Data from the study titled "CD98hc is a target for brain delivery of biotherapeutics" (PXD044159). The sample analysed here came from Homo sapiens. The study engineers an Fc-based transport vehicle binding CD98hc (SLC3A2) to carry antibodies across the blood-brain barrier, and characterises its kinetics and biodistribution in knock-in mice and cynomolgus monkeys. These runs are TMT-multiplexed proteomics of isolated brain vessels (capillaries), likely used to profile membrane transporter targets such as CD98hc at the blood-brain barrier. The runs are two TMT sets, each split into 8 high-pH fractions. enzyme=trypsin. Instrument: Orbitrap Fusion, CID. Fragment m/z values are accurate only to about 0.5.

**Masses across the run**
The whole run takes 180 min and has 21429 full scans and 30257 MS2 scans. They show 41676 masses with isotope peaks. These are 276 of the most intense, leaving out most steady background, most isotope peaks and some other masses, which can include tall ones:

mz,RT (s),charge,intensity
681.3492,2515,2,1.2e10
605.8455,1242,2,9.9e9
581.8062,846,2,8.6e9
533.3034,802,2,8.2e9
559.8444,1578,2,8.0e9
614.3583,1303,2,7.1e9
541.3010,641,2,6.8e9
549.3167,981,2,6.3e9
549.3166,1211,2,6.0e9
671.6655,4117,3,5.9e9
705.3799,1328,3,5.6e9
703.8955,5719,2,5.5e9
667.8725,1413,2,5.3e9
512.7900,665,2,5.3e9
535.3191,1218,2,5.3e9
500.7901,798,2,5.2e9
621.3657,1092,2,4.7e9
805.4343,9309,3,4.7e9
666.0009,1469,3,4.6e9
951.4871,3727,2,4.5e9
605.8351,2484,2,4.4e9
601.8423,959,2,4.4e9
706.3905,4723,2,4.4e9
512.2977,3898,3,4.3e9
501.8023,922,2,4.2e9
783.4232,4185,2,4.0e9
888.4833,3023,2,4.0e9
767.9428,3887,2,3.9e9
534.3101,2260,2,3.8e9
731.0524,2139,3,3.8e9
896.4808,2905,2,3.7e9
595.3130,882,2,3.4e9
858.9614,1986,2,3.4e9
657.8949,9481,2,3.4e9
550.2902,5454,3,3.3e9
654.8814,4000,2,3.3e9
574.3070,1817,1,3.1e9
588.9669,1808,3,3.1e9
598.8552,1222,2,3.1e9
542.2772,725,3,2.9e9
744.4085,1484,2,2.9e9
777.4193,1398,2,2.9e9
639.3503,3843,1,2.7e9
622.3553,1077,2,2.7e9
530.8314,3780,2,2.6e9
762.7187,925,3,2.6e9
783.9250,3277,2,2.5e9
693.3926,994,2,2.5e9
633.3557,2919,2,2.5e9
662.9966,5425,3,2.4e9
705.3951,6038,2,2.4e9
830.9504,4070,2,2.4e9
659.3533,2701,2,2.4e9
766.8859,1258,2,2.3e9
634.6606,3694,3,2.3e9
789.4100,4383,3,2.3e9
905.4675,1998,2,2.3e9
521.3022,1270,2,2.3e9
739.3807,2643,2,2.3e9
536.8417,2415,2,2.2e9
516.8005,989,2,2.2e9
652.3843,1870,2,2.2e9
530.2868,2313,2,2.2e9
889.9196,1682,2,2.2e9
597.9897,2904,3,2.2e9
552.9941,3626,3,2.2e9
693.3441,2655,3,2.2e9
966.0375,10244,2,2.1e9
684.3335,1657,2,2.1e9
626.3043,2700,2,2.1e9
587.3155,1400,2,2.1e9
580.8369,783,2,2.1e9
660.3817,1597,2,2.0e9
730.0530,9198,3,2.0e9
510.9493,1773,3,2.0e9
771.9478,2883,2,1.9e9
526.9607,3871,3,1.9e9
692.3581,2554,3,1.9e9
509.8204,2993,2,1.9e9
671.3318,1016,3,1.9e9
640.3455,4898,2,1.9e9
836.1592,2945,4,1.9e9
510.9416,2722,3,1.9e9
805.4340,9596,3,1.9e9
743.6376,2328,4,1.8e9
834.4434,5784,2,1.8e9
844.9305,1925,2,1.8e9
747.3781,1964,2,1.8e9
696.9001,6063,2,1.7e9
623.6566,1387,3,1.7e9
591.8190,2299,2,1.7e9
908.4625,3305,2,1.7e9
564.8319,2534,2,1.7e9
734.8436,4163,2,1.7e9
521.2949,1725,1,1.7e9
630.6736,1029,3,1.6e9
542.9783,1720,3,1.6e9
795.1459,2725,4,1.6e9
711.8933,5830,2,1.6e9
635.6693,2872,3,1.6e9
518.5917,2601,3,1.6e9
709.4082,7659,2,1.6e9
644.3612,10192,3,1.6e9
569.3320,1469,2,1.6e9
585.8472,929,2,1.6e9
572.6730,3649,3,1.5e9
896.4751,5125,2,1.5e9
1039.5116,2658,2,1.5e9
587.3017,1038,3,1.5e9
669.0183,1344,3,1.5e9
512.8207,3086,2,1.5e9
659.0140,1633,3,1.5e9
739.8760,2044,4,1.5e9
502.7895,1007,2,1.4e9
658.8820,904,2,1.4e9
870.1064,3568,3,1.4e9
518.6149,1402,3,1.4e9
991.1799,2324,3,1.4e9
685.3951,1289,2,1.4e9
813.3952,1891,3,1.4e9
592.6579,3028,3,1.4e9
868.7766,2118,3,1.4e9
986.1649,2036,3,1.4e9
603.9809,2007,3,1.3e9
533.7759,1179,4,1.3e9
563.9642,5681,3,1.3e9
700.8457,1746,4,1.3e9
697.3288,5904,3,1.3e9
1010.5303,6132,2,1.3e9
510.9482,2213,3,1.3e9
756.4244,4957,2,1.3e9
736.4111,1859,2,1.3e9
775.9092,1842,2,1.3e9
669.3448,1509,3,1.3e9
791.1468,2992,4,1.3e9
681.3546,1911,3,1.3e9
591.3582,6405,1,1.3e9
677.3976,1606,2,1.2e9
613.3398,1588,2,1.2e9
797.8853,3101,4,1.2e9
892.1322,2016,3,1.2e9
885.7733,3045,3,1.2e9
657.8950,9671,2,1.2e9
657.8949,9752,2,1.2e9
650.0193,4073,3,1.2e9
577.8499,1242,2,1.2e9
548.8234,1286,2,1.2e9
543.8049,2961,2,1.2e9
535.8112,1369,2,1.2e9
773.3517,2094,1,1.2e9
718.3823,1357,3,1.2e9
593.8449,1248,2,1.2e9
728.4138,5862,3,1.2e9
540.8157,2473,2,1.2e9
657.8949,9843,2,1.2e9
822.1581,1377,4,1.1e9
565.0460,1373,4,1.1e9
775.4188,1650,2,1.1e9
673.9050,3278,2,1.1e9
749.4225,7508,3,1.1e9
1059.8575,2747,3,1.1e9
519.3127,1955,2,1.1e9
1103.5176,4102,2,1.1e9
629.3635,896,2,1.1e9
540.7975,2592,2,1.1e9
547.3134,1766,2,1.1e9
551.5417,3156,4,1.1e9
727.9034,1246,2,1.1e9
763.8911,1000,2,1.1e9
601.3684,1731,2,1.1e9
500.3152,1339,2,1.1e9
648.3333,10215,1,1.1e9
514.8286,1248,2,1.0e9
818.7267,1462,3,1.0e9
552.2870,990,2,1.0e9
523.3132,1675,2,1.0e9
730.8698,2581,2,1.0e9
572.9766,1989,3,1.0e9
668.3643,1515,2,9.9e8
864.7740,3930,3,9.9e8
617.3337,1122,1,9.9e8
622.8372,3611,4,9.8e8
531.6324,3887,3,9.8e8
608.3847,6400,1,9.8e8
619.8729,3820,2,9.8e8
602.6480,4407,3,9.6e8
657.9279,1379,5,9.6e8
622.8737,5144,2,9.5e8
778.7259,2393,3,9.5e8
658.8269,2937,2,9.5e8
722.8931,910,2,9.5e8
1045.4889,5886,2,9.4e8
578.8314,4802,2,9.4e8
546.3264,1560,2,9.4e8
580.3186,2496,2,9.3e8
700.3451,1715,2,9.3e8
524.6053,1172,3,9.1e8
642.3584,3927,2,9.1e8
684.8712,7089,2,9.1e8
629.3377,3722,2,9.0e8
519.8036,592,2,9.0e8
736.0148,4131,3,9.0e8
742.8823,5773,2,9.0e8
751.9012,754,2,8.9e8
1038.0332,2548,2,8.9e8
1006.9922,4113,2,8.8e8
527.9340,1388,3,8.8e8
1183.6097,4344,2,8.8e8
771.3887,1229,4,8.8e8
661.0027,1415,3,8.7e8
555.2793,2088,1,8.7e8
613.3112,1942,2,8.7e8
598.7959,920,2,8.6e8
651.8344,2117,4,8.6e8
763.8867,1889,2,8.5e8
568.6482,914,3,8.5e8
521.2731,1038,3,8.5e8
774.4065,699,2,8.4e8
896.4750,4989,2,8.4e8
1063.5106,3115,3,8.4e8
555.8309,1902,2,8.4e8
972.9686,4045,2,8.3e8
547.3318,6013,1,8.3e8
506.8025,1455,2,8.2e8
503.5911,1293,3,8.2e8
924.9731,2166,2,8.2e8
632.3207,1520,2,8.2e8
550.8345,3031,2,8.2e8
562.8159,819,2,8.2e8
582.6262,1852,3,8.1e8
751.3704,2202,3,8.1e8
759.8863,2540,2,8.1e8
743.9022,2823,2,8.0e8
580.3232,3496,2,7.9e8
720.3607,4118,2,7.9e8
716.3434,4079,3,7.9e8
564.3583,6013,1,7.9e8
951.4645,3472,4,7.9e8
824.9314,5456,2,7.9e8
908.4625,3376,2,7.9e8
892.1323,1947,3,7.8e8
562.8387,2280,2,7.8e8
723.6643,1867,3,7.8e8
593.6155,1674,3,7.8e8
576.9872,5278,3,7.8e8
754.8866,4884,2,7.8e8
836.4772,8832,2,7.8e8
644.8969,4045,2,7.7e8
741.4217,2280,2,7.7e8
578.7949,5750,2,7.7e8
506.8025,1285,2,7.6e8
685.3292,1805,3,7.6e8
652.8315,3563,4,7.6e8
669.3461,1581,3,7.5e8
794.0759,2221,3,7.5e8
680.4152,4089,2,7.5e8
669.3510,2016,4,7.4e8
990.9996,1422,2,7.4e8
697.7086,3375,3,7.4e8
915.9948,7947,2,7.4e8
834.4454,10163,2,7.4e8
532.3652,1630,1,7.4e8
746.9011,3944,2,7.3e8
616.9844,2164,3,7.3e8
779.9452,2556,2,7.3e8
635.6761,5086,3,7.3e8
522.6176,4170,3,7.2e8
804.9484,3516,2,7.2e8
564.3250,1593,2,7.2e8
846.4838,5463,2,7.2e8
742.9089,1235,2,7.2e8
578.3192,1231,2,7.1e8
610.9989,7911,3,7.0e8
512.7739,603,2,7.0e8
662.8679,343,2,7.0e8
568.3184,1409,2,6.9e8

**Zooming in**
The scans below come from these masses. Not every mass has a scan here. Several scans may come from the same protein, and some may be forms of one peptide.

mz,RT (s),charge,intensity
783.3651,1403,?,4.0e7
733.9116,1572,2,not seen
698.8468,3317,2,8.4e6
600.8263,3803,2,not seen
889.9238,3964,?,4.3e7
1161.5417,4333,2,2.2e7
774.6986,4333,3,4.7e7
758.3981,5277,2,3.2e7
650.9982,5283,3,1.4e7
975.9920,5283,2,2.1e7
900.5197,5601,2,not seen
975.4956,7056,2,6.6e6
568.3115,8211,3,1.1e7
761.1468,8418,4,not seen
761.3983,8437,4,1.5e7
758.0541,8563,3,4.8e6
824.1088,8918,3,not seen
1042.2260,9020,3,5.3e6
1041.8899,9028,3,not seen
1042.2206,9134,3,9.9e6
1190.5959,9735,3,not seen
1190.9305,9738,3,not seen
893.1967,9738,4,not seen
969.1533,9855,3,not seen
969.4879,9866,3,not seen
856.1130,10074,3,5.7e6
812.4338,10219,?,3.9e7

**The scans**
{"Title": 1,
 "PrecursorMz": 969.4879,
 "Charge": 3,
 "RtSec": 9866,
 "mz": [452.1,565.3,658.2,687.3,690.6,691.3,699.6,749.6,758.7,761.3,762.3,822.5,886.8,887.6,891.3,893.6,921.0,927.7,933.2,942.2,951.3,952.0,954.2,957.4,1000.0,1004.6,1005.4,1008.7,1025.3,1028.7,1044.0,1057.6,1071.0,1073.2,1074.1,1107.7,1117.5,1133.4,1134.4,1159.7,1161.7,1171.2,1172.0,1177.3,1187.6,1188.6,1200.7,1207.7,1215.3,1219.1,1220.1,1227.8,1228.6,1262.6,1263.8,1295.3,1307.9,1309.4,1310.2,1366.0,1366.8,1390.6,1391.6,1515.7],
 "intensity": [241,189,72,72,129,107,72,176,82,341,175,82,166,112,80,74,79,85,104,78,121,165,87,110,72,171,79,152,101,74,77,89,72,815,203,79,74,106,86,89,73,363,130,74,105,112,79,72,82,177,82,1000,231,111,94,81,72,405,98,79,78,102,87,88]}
Proposed peptides: {"[+229.1629]-IFHDLDMLTTVQEENEPVIYNR picked at isotope +1": "moderate"}
Peak identities:
452.1  y3
565.3  y4
658.2  b9 2+
749.6  b11-H2O 2+
758.7  b11 2+
761.3  y6
762.3  y6 M+1
822.5  b12 2+
886.8  b13 2+
951.3  b14 2+
1004.6  y8
1005.4  y8 M+1
1008.7  b15 2+
1073.2  b16 2+
1133.4  y9
1134.4  y9 M+1
1171.2  b18 2+
1227.8  b19 2+
1262.6  y10
1263.8  y10 M+1
1309.4  b20 2+
1366.0  b21 2+
1390.6  y11
1391.6  y11 M+1
1515.7  b11

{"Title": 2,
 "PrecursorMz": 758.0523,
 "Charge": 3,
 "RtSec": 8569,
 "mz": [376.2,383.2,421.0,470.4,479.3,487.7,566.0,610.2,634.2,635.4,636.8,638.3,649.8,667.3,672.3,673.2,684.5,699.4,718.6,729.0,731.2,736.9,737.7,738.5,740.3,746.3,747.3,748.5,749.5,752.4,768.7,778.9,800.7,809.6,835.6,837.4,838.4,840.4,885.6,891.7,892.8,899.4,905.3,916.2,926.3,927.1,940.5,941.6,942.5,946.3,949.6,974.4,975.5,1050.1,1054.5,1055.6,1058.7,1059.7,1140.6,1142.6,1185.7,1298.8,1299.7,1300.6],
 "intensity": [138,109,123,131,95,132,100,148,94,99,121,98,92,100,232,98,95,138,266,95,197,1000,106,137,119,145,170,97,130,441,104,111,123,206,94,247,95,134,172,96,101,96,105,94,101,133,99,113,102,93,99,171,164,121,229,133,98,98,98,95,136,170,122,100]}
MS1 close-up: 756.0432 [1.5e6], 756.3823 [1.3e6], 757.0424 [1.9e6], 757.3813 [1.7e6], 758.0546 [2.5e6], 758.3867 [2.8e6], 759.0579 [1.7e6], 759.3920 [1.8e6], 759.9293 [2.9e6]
Proposed peptides: {"[+229.1629]-ALEEPAVDMLHTVTDM[+15.9949]VR": "very high"}
Peak identities:
487.7  y8 2+
649.8  b10 2+
667.3  y11 2+
672.3  b4
673.2  b4 M+1
718.6  b11 2+
809.6  b13-H2O 2+
837.4  y7
838.4  y7 M+1
840.4  b6
974.4  y8
1054.5  b8
1055.6  b8 M+1
1185.7  b9

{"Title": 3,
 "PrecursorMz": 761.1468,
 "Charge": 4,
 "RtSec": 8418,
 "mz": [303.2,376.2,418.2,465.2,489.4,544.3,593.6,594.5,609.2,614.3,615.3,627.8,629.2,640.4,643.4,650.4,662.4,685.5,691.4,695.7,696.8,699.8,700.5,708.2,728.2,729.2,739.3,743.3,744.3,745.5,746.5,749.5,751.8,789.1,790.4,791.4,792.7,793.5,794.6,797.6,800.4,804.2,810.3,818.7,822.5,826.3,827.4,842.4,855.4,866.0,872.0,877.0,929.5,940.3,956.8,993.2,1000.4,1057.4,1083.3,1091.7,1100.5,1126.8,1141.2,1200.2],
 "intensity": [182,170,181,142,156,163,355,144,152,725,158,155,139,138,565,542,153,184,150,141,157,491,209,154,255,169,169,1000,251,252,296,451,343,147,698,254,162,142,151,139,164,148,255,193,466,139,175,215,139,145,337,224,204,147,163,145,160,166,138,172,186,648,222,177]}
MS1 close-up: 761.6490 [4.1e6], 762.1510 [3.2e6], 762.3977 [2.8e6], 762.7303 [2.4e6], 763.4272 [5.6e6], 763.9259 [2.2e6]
Proposed peptides: {"[+229.1629]-DQAVFPQNGLVVSSVDVQSVEPVDQR": "very high"}
Peak identities:
303.2  y2
418.2  y3
465.2  y8 2+
544.3  b3
614.3  y5
615.3  y5 M+1
643.4  b4
650.4  b10 2+
743.3  y6
744.3  y6 M+1
749.5  b12 2+
790.4  b5
791.4  b5 M+1
822.5  y15 2+
827.4  b14-H2O 2+
842.4  y7
872.0  y16 2+
877.0  b15-H2O 2+
929.5  y8
993.2  b17 2+
1057.4  y9
1091.7  b19-H2O 2+
1100.5  b19 2+
1126.8  y21 2+
1141.2  b20-H2O 2+
1200.2  y22 2+

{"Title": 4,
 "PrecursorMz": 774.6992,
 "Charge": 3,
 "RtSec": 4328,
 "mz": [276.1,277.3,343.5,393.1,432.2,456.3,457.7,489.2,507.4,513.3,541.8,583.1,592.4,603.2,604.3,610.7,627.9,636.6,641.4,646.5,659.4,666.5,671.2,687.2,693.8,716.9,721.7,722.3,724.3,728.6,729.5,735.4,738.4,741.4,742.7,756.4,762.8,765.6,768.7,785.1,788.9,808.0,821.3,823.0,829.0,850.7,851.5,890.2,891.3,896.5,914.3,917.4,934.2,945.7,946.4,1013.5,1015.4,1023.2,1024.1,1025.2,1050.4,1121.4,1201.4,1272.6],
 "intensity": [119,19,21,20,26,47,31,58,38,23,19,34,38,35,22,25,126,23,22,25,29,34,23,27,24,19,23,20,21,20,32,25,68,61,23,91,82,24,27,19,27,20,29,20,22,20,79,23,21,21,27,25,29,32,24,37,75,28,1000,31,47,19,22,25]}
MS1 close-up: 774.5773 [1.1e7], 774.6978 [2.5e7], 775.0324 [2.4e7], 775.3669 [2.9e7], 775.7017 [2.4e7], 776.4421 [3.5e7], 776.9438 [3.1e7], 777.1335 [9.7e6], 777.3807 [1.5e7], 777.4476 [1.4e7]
Proposed peptides: {"[+229.1629]-AAEGVQEVSTAC[+57.0215]TWNGRPC[+57.0215]": "very high"}
Peak identities:
276.1  y2
432.2  y3
489.2  y4
627.9  b11-H2O 2+
890.2  y7
914.3  b7
917.4  b15 2+
1013.5  b8
1024.1  b17 2+
1050.4  y8
1121.4  y9
1272.6  b11

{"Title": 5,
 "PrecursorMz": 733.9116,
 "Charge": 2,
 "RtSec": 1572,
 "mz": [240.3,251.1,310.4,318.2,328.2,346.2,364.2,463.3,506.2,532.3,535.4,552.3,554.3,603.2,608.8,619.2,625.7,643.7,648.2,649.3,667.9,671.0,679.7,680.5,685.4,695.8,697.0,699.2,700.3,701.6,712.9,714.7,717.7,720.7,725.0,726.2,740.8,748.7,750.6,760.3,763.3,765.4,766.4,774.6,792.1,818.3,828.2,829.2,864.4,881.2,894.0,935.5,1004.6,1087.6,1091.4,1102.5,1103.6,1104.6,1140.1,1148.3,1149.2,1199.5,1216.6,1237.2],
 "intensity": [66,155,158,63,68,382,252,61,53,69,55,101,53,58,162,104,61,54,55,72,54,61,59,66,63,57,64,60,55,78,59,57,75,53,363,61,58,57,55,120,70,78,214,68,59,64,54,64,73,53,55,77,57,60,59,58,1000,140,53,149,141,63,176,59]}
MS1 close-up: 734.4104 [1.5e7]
Proposed peptides: {"HLIPAANTGESK[+229.1629]": "very high"}
Peak identities:
251.1  b2
346.2  b3-H2O
364.2  b3
463.3  y2
532.3  b5
552.3  y9 2+
608.8  y10 2+
649.3  y4
725.0  parent-H2O 2+
864.4  y6
935.5  y7
1004.6  b10
1103.6  y9
1104.6  y9 M+1
1216.6  y10

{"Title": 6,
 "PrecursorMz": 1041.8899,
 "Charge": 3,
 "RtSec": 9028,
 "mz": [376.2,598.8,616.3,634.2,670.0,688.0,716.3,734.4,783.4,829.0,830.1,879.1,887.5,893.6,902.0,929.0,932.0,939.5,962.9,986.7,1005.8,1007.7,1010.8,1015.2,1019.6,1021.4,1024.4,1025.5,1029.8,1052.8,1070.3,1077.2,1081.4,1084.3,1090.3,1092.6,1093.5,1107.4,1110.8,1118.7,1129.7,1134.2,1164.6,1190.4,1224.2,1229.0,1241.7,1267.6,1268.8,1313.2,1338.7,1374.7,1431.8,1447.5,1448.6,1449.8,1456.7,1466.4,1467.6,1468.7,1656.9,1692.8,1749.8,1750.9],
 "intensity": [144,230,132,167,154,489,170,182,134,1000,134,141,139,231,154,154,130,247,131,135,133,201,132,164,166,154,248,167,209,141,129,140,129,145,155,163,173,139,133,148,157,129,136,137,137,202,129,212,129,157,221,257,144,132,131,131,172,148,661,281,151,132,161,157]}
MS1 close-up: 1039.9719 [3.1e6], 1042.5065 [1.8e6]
Proposed peptides: {"[+229.1629]-EQEPAQLNGAAEPGAGPPQLPEALLLQR": "high"}
Peak identities:
616.3  b3
688.0  y12 2+
829.0  y16 2+
893.6  y17 2+
929.0  y18 2+
939.5  y8
1093.5  b20 2+
1241.7  b23 2+
1267.6  b10
1268.8  b10 M+1
1338.7  b11
1374.7  y12
1431.8  y13
1449.8  b12-H2O
1466.4  b27-H2O 2+
1467.6  b12
1468.7  b12 M+1
1656.9  y16
1692.8  b15
1749.8  b16
1750.9  b16 M+1

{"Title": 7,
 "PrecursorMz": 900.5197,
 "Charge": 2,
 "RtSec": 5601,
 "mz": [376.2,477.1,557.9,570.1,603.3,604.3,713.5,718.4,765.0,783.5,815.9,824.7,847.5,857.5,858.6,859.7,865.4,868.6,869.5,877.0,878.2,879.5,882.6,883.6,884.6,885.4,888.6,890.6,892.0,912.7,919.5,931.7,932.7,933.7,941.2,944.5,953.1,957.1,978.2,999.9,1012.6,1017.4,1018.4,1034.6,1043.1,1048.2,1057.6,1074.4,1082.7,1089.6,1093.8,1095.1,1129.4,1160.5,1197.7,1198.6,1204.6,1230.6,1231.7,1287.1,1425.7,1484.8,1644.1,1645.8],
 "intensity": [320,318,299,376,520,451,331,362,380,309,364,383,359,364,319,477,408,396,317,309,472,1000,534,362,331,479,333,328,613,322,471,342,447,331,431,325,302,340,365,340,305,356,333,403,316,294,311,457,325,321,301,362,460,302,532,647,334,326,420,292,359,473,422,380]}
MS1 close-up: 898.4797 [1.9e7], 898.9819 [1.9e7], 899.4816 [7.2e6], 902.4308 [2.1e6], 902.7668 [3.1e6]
Proposed peptides: {"[+229.1629]-SPGVAAAVAEDGGLK[+229.1629]": "very high"}
Peak identities:
376.2  y1
570.1  b4
603.3  y4
718.4  y5
783.5  b7
847.5  y6
882.6  b8
883.6  b8 M+1
1017.4  y8
1082.7  b10
1197.7  b11
1230.6  y11

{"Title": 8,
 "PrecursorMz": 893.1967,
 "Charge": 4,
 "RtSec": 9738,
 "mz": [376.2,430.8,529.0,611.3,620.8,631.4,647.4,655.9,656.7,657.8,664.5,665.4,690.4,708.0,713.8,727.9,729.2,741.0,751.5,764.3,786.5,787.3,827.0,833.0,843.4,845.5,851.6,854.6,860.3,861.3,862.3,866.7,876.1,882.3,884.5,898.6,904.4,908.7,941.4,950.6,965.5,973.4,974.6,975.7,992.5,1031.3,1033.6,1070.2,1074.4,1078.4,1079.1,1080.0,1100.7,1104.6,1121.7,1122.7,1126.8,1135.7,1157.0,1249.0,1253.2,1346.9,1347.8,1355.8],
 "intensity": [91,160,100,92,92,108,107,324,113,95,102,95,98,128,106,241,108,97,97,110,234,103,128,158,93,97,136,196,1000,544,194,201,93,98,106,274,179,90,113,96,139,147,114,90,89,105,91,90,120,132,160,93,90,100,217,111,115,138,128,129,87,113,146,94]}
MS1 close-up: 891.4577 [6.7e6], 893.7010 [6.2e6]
Proposed peptides: {"[+229.1629]-INSSPNVNTTASGVEDLNIIQVTIPDDDNER": "high"}
Peak identities:
430.8  y7 2+
631.4  b4
708.0  y12 2+
860.3  y7
861.3  y7 M+1
908.7  b16 2+
965.5  b17 2+
973.4  y8
974.6  y8 M+1
1074.4  y9
1078.4  b19 2+ or y19 2+
1121.7  y20 2+
1157.0  y21 2+
1346.9  b24-H2O 2+
1355.8  b24 2+ or y25-H2O 2+

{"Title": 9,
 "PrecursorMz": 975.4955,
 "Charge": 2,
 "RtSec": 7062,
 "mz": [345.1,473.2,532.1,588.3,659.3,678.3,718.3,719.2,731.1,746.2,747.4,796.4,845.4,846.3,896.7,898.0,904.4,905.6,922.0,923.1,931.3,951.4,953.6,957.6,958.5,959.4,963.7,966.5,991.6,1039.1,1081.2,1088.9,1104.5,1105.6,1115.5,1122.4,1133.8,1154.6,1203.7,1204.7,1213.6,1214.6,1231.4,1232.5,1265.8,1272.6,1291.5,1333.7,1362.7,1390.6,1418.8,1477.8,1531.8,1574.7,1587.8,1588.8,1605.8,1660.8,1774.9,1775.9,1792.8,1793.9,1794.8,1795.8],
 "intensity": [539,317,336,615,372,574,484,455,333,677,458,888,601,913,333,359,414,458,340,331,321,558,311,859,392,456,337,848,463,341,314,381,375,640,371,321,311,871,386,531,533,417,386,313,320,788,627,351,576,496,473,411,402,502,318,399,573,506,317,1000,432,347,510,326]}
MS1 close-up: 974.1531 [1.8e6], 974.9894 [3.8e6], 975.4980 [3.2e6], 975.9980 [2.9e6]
Proposed peptides: {"[+229.1629]-DAFDTLFDHAPDK[+229.1629]": "high"}
Peak identities:
345.1  b1
588.3  y3
659.3  y4
678.3  b4
796.4  y5
966.5  parent-H2O 2+
1154.6  b8
1272.6  y9
1291.5  b9
1362.7  b10
1574.7  b12
1605.8  y12

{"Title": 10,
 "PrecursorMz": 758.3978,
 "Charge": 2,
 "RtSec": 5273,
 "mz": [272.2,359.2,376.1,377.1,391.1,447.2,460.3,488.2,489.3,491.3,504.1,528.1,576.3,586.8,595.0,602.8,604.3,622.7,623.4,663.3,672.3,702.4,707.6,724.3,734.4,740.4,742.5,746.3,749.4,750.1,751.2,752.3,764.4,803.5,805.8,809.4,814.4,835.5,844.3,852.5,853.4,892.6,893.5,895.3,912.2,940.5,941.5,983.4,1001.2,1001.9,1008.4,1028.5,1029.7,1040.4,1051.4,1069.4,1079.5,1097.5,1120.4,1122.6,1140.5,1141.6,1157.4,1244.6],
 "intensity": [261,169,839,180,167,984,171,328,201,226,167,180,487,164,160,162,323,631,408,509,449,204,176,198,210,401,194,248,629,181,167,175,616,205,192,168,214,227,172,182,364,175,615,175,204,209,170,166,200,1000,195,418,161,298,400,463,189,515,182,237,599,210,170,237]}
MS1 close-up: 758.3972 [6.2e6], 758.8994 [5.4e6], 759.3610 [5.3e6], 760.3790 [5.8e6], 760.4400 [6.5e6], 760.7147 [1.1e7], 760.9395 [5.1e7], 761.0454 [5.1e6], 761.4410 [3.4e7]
Proposed peptides: {"TAVFGFETSEAK[+229.1629]": "very high"}
Peak identities:
272.2  b3
359.2  y1-NH3
376.1  y1
377.1  y1 M+1
391.1  a4
447.2  y2
576.3  y3
622.7  y9 2+
623.4  b6
663.3  y4
672.3  y10 2+
734.4  b7-H2O
746.3  y5-H2O
749.4  parent-H2O 2+
752.3  b7
764.4  y5
835.5  b8-H2O
853.4  b8
893.5  y6
940.5  b9
1040.4  y7
1051.4  b10-H2O
1069.4  b10
1079.5  y8-H2O
1097.5  y8
1122.6  b11-H2O
1140.5  b11
1141.6  b11 M+1
1244.6  y9

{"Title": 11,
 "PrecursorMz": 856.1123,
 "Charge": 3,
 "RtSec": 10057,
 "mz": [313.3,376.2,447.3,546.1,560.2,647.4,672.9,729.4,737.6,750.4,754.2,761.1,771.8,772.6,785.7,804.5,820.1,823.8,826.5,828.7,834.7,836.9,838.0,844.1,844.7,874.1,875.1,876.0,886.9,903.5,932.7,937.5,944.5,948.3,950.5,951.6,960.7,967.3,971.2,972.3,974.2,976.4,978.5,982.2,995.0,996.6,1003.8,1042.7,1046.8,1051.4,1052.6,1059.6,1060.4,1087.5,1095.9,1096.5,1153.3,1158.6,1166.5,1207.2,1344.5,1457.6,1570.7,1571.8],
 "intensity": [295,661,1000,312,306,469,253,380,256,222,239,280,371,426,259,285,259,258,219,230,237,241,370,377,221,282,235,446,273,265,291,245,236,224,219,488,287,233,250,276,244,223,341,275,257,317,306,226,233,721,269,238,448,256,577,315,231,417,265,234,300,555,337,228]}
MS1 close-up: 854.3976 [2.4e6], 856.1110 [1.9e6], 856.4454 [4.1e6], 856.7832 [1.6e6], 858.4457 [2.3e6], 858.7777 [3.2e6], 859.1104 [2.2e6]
Proposed peptides: {"YAPTEAQLNAVDALIDSM[+15.9949]SLAK[+229.1629]": "very high"}
Peak identities:
376.2  y1
447.3  y2
560.2  y3
647.4  y4
672.9  b13 2+
729.4  b14 2+
754.2  y12 2+
785.7  b15 2+
886.9  b17 2+
903.5  y15 2+
951.6  b18-H2O 2+
960.7  b18 2+
996.6  y7
1051.4  b20-H2O 2+
1059.6  b10
1060.4  b20 2+
1095.9  b21 2+
1158.6  b11
1166.5  y20 2+
1344.5  b13
1457.6  b14
1570.7  b15
1571.8  b15 M+1

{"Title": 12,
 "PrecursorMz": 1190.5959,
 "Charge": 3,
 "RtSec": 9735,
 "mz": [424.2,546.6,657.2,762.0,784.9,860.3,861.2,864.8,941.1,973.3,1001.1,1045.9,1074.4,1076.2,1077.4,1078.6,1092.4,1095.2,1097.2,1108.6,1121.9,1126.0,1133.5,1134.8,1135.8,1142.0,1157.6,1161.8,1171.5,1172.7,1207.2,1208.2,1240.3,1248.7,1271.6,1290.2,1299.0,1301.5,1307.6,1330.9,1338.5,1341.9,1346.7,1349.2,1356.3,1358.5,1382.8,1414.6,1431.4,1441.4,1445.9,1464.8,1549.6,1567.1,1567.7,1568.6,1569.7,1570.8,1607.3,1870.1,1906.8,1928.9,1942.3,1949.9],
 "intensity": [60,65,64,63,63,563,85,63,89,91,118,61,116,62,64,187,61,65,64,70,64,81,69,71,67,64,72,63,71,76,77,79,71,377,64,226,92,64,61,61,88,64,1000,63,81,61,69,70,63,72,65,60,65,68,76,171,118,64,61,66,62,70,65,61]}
Same neutral mass as scan 8, at another charge and at about the same time. Shared peaks include that scan's y7, y8 and y9.
Proposed peptides: {"[+229.1629]-INSSPNVNTTASGVEDLNIIQVTIPDDDNER": "high"}
Peak identities:
860.3  y7
861.2  y7 M+1
973.3  y8
1074.4  y9
1126.0  b20-H2O 2+
1248.7  b22 2+
1290.2  b23-H2O 2+
1299.0  b23 2+
1301.5  y11
1346.7  b24-H2O 2+
1414.6  y12
1567.7  b28-H2O 2+
1928.9  b17

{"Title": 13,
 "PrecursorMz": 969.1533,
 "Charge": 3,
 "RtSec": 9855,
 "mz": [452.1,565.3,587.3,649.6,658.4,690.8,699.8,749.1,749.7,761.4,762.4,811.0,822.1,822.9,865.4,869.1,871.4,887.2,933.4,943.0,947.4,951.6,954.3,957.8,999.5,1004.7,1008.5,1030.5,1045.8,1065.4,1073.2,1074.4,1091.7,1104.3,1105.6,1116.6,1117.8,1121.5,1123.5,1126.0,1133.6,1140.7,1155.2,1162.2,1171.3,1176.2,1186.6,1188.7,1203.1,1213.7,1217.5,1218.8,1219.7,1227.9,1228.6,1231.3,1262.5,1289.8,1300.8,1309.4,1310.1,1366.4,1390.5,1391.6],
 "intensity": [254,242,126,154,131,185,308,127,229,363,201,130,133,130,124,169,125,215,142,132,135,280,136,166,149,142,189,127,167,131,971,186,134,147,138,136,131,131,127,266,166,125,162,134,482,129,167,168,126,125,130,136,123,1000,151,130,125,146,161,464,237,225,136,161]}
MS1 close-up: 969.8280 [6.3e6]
Proposed peptides: {"[+229.1629]-IFHDLDMLTTVQEENEPVIYNR": "high"}
Peak identities:
452.1  y3
565.3  y4
658.4  b9 2+
761.4  y6
762.4  y6 M+1
887.2  b13 2+
951.6  b14 2+
1004.7  y8
1008.5  b15 2+
1073.2  b16 2+
1121.5  b17 2+
1133.6  y9
1162.2  b18-H2O 2+
1171.3  b18 2+
1218.8  b19-H2O 2+
1227.9  b19 2+
1262.5  y10
1309.4  b20 2+
1366.4  b21 2+
1390.5  y11

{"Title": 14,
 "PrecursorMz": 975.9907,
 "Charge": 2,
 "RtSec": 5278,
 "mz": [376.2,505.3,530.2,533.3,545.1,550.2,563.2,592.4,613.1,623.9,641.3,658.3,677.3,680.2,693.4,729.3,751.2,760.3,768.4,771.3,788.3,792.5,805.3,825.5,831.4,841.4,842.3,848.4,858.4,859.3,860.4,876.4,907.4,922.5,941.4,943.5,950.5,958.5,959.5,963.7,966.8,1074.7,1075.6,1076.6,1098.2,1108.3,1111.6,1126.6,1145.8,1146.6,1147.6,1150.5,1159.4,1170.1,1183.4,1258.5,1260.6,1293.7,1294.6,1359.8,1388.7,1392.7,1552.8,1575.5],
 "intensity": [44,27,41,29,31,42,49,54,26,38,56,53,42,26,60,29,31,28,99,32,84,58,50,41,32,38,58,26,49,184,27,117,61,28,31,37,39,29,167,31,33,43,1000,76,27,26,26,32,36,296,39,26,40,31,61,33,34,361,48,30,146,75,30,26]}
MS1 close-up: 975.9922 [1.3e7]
Proposed peptides: {"LGNNC[+57.0215]VFAPADVTSEK[+229.1629]": "very high"}
Peak identities:
376.2  y1
505.3  y2
592.4  y3
641.3  b6-NH3
658.3  b6
693.4  y4
788.3  b7-NH3
792.5  y5
805.3  b7
858.4  b8-H2O
859.3  b8-NH3
860.4  b8-NH3 M+1
876.4  b8
907.4  y6
1075.6  y8
1076.6  y8 M+1
1146.6  y9
1147.6  y9 M+1
1159.4  b11
1258.5  b12
1293.7  y10
1294.6  y10 M+1
1392.7  y11
1552.8  y12
1575.5  b15

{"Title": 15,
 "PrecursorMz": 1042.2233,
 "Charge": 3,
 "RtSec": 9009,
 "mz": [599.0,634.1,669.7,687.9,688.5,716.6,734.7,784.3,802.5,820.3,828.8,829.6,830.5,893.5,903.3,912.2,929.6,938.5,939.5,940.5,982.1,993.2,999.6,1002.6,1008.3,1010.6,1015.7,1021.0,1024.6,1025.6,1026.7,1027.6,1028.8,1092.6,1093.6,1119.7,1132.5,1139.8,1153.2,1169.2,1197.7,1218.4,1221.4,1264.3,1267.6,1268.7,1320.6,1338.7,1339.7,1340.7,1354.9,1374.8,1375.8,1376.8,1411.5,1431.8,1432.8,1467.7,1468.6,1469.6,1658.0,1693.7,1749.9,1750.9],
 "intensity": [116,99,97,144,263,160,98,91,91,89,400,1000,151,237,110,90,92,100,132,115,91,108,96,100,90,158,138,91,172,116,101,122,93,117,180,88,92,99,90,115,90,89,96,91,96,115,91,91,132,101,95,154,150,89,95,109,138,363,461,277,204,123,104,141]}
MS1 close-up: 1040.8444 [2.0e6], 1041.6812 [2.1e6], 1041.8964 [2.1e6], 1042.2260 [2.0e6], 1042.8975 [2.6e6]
Against scan 6, the neutral mass is about 1.00 Da heavier. Recurring here: that scan's b20 2+, y8, y12, y13, y16 2+ and y17 2+.
Proposed peptides: {"[+229.1629]-EQEPAQLN[+0.9840]GAAEPGAGPPQLPEALLLQR": "low", "[+229.1629]-EQEPAQLNGAAEPGAGPPQLPEALLLQR picked at isotope +1": "very low", "[+229.1629]-EQEPAQLNGAAEPGAGPPQ[+0.9840]LPEALLLQR": "very low"}
Peak identities for the leading candidate:
716.6  y13 2+
828.8  y16 2+
893.5  y17 2+
939.5  y8
993.2  y20 2+
1093.6  b20 2+
1268.7  b10
1339.7  b11
1340.7  b11 M+1
1374.8  y12
1375.8  y12 M+1
1431.8  y13
1468.6  b12
1469.6  b12 M+1
1750.9  b16

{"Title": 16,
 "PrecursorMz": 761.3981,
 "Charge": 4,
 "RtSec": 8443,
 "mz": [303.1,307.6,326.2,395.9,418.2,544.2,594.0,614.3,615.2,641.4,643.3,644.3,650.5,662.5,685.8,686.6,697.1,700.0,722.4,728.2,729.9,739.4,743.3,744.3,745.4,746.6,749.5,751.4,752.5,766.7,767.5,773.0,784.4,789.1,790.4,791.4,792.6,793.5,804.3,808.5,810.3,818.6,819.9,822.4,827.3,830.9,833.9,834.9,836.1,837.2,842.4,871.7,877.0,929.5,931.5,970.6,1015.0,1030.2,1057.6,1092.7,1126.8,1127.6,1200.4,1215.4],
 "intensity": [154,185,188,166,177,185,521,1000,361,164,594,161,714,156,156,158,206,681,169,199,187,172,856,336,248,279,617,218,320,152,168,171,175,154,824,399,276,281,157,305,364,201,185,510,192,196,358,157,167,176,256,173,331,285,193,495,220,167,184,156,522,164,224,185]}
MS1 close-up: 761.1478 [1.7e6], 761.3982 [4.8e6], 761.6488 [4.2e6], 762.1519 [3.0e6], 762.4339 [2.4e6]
Proposed peptides: {"[+229.1629]-DQAVFPQNGLVVSSVDVQSVEPVDQR picked at isotope +1": "high"}
Peak identities:
303.1  y2
307.6  y5 2+
418.2  y3
544.2  b3
614.3  y5
615.2  y5 M+1
643.3  b4
644.3  b4 M+1
685.8  y12 2+
743.3  y6
744.3  y6 M+1
773.0  y14 2+
790.4  b5
791.4  b5 M+1
822.4  y15 2+
842.4  y7
877.0  b15-H2O 2+
929.5  y8
1126.8  y21 2+
1200.4  y22 2+

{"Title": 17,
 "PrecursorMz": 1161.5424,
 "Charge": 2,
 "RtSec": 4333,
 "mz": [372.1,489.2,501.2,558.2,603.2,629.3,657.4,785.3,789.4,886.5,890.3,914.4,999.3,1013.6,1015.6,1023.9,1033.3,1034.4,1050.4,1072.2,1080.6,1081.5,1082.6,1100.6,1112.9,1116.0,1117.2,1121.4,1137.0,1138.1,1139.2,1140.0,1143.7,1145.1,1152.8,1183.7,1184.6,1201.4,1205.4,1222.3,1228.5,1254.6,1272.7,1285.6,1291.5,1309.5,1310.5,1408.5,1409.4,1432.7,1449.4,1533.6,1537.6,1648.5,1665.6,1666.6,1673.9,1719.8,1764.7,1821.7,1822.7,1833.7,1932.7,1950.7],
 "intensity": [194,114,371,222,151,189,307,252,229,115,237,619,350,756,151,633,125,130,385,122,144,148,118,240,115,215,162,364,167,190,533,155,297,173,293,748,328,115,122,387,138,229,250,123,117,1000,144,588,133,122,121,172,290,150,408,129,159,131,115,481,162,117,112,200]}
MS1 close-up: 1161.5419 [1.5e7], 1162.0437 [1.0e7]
Same neutral mass as scan 4, at another charge and at about the same time. Shared peaks include scan 4's b7, b8, b11, b17 2+, y4, y7, y8 and y9.
Proposed peptides: {"[+229.1629]-AAEGVQEVSTAC[+57.0215]TWNGRPC[+57.0215]": "very high"}
Peak identities:
372.1  b2
489.2  y4
501.2  b3
558.2  b4
603.2  y5
629.3  a5
657.4  b5
785.3  b6
789.4  y6
886.5  a7
890.3  y7
914.4  b7
1013.6  b8
1023.9  b17 2+
1033.3  y8-NH3
1050.4  y8
1100.6  b9
1121.4  y9
1152.8  parent-H2O 2+
1201.4  b10
1205.4  y10-NH3
1222.3  y10
1254.6  b11-H2O
1272.7  b11
1291.5  y11-H2O
1309.5  y11
1310.5  y11 M+1
1408.5  y12
1409.4  y12 M+1
1432.7  b12
1533.6  b13
1537.6  y13
1665.6  y14
1666.6  y14 M+1
1719.8  b14
1764.7  y15
1821.7  y16
1822.7  y16 M+1
1833.7  b15
1932.7  y17-H2O
1950.7  y17

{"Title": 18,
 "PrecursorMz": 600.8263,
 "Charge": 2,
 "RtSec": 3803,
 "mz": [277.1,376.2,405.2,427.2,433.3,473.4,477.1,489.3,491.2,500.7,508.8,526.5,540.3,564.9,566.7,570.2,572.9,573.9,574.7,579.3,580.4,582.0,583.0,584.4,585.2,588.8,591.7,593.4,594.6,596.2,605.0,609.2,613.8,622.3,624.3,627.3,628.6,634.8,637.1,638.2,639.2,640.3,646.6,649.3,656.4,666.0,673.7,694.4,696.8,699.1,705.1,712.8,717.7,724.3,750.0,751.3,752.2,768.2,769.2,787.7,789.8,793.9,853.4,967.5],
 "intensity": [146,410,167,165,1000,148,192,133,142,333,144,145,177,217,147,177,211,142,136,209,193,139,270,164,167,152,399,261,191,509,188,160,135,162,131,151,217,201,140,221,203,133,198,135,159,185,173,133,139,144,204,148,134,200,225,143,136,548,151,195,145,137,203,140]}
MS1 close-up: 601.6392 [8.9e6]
Proposed peptides: {"SLFEQYGK[+229.1629]": "very high"}
Peak identities:
376.2  y1
427.2  y5 2+
433.3  y2
477.1  b4
500.7  y6 2+
579.3  y3-NH3
591.7  parent-H2O 2+
596.2  y3
724.3  y4
768.2  b6
769.2  b6 M+1
853.4  y5

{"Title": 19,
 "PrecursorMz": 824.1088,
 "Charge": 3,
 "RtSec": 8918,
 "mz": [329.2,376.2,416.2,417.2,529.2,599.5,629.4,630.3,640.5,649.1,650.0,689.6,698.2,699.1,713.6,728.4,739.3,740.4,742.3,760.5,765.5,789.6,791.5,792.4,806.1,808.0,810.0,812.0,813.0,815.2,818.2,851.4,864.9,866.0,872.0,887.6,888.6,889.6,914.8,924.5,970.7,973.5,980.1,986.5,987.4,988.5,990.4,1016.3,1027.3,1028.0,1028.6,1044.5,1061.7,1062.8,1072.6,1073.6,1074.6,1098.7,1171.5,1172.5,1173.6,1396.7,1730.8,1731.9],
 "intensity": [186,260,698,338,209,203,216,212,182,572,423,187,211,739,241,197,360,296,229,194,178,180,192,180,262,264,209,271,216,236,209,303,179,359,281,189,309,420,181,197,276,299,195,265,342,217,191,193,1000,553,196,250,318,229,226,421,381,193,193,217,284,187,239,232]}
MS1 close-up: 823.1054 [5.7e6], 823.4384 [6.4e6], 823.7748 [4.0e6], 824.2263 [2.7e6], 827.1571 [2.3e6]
Proposed peptides: {"[+229.1629]-MGNEEPWVQPALEMPK[+229.1629]R": "low", "[+229.1629]-DTSPARGFPPLDRFGLGQPGR": "very low"}
Peak identities for the leading candidate:
629.4  y3
699.1  b10 2+ or y10 2+
760.5  y4
791.5  b12 2+
818.2  parent-H2O 3+
887.6  b6
889.6  y5
1027.3  y15 2+
1073.6  b7 or y7
1172.5  b8

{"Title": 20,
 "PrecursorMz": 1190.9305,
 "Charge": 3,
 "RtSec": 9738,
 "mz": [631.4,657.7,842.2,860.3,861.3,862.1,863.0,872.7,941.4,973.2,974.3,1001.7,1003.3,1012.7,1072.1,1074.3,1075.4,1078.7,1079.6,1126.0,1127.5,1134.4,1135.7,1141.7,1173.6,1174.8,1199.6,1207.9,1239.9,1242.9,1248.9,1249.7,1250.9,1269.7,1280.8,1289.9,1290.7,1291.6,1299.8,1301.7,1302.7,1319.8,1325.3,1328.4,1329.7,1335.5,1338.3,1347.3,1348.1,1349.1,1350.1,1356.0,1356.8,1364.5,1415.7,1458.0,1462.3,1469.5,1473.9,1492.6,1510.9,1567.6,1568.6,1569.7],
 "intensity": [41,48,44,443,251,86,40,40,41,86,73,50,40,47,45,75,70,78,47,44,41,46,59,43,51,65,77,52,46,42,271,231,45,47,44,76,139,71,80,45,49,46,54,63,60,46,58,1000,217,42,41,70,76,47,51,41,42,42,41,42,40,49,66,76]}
Proposed peptides: {"[+229.1629]-INSSPNVNTTASGVEDLNIIQVTIPDDDNER picked at isotope +1": "low", "[+229.1629]-INSSPNVNTTASGVEDLN[+0.9840]IIQVTIPDDDNER": "very low", "[+229.1629]-INSSPNVN[+0.9840]TTASGVEDLNIIQVTIPDDDNER": "very low"}
Peak identities for the leading candidate:
860.3  y7
861.3  y7 M+1
941.4  b7
973.2  y8
1074.3  y9
1248.9  b22 2+ or y23-H2O 2+
1364.5  y25 2+
1415.7  b12

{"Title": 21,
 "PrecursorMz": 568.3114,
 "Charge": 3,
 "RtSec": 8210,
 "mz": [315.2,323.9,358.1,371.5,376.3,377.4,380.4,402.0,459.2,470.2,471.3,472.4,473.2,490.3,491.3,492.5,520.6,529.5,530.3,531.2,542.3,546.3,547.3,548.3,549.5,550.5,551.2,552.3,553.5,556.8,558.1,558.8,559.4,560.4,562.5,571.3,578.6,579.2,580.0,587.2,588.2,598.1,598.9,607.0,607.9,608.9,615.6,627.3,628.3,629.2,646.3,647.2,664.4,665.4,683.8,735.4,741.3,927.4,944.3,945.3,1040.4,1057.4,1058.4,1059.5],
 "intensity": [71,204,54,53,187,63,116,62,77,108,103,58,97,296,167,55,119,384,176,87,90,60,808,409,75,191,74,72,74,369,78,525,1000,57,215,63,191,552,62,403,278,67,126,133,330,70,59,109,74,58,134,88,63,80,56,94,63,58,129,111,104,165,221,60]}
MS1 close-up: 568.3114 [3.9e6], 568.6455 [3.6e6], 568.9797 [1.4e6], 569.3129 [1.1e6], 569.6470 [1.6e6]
Proposed peptides: {"EDENVPFLLVGNK[+229.1629]": "very high"}
Peak identities:
323.9  y4 2+
376.3  y1
377.4  y1 M+1
380.4  y5 2+
470.2  b4-H2O
473.2  b8 2+ or y2-NH3
490.3  y2
529.5  b9 2+
530.3  y3-NH3
547.3  y3
558.8  y8 2+
562.5  parent-H2O 3+
579.2  b10 2+
587.2  b5
646.3  y4
664.4  b12 2+
665.4  y10 2+
944.3  b8
1040.4  b9-NH3
1057.4  b9

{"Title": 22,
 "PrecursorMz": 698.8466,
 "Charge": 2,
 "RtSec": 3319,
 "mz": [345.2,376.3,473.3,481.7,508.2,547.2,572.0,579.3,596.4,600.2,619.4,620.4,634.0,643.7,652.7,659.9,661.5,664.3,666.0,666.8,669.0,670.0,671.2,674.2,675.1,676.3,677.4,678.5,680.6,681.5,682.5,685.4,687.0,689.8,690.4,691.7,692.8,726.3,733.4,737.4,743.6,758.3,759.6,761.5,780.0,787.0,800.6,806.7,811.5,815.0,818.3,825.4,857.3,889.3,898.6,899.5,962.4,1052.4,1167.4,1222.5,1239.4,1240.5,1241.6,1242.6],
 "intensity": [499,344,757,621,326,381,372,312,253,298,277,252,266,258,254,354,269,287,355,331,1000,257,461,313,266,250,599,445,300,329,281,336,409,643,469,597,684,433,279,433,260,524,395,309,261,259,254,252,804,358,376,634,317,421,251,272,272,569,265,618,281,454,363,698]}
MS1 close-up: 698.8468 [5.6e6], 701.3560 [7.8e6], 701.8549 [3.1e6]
Proposed peptides: {"[+229.1629]-DYAFVHMER": "very high"}
Peak identities:
345.2  b1
508.2  b2
579.3  b3
671.2  y5
689.8  parent-H2O 2+
726.3  b4
818.3  y6
825.4  b5
889.3  y7
962.4  b6
1052.4  y8
1222.5  b8

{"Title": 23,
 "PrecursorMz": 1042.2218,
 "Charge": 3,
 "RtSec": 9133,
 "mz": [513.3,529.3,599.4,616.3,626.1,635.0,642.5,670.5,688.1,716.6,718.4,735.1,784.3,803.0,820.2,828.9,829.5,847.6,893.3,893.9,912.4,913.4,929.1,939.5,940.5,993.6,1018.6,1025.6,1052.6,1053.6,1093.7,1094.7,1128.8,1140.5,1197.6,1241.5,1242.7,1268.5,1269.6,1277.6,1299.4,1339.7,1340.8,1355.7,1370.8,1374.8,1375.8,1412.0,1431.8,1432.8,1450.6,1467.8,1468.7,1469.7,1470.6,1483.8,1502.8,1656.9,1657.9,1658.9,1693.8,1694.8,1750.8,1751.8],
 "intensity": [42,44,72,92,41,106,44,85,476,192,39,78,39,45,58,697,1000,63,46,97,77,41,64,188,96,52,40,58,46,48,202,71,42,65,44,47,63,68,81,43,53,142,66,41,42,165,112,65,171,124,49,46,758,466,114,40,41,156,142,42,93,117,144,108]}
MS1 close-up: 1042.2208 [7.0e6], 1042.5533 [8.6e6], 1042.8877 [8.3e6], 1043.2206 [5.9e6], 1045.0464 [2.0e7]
Against scan 6, the neutral mass is about 1.00 Da heavier. The peaks in common include scan 6's y8, y12, y12 2+, y13, y16, y16 2+, y17 2+ and y18 2+.
Proposed peptides: {"[+229.1629]-EQEPAQLN[+0.9840]GAAEPGAGPPQLPEALLLQR": "high"}
Peak identities:
529.3  y4
616.3  b3
635.0  b10 2+
642.5  y5
670.5  b11 2+
688.1  y12 2+
716.6  y13 2+
784.3  b5
803.0  b14-H2O 2+
828.9  y16 2+
847.6  b15 2+
893.9  y17 2+
912.4  b6
913.4  b6 M+1
929.1  y18 2+
939.5  y8
940.5  y8 M+1
1025.6  b7
1052.6  y9
1093.7  b20 2+
1140.5  b8
1268.5  b10
1339.7  b11
1340.8  b11 M+1
1374.8  y12
1375.8  y12 M+1
1431.8  y13
1432.8  y13 M+1
1450.6  b12-H2O
1468.7  b12
1469.7  b12 M+1
1502.8  y14
1656.9  y16
1657.9  y16 M+1
1693.8  b15
1694.8  b15 M+1
1750.8  b16
1751.8  b16 M+1

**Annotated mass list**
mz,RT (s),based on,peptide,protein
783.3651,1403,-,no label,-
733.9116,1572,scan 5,HLIPAANTGESK[+229.1629],YWHAE
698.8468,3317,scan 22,[+229.1629]-DYAFVHMER,RBM4 (or a close relative)
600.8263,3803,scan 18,SLFEQYGK[+229.1629],RBM4 (or a close relative)
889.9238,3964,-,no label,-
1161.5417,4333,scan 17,[+229.1629]-AAEGVQEVSTAC[+57.0215]TWNGRPC[+57.0215],SNTA1
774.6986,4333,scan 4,[+229.1629]-AAEGVQEVSTAC[+57.0215]TWNGRPC[+57.0215],SNTA1
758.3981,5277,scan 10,TAVFGFETSEAK[+229.1629],MVP
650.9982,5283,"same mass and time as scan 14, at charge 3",LGNNC[+57.0215]VFAPADVTSEK[+229.1629],HSD17B10
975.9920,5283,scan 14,LGNNC[+57.0215]VFAPADVTSEK[+229.1629],HSD17B10
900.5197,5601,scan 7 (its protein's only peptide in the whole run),[+229.1629]-SPGVAAAVAEDGGLK[+229.1629],DCUN1D5 (rests on one peptide)
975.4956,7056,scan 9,[+229.1629]-DAFDTLFDHAPDK[+229.1629],PARVA (or a close relative)
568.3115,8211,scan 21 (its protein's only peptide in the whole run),EDENVPFLLVGNK[+229.1629],RALA (rests on one peptide)
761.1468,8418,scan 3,[+229.1629]-DQAVFPQNGLVVSSVDVQSVEPVDQR,MVP
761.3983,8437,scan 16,[+229.1629]-DQAVFPQNGLVVSSVDVQSVEPVDQR picked at isotope +1,MVP
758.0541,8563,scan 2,[+229.1629]-ALEEPAVDMLHTVTDM[+15.9949]VR,MX1
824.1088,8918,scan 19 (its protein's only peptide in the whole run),[+229.1629]-MGNEEPWVQPALEMPK[+229.1629]R (only a guess),"B3GAT1, if the peptide is right (rests on one peptide)"
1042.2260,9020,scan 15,[+229.1629]-EQEPAQLN[+0.9840]GAAEPGAGPPQLPEALLLQR (uncertain),"SNTA1, if the peptide is right"
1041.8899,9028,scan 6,[+229.1629]-EQEPAQLNGAAEPGAGPPQLPEALLLQR,SNTA1
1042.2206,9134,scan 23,[+229.1629]-EQEPAQLN[+0.9840]GAAEPGAGPPQLPEALLLQR,SNTA1
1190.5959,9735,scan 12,[+229.1629]-INSSPNVNTTASGVEDLNIIQVTIPDDDNER,GTF2I
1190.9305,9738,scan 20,[+229.1629]-INSSPNVNTTASGVEDLNIIQVTIPDDDNER picked at isotope +1 (only a guess),"GTF2I, if the peptide is right"
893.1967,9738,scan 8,[+229.1629]-INSSPNVNTTASGVEDLNIIQVTIPDDDNER,GTF2I
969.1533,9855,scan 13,[+229.1629]-IFHDLDMLTTVQEENEPVIYNR,LACTB
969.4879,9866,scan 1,[+229.1629]-IFHDLDMLTTVQEENEPVIYNR picked at isotope +1 (uncertain),"LACTB, if the peptide is right"
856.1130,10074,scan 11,YAPTEAQLNAVDALIDSM[+15.9949]SLAK[+229.1629],XRCC5
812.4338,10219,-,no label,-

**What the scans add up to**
- Scans 3, 10 and 16: 2 peptides of Major vault protein (MVP, Q14764). These scans cover residues 601-612 and 624-649 of its 893 residues.
- Scans 4, 6, 17 and 23: 2 peptides of Alpha-1-syntrophin (SNTA1, Q13424). These scans cover residues 58-85 and 403-421 of its 505 residues. Scan 15 may belong here too.
- Scans 18 and 22: 2 peptides of RNA-binding protein 4 (RBM4, Q9BWF3). These scans cover residues 20-27 and 112-120 of its 364 residues. Each could also come from a close relative.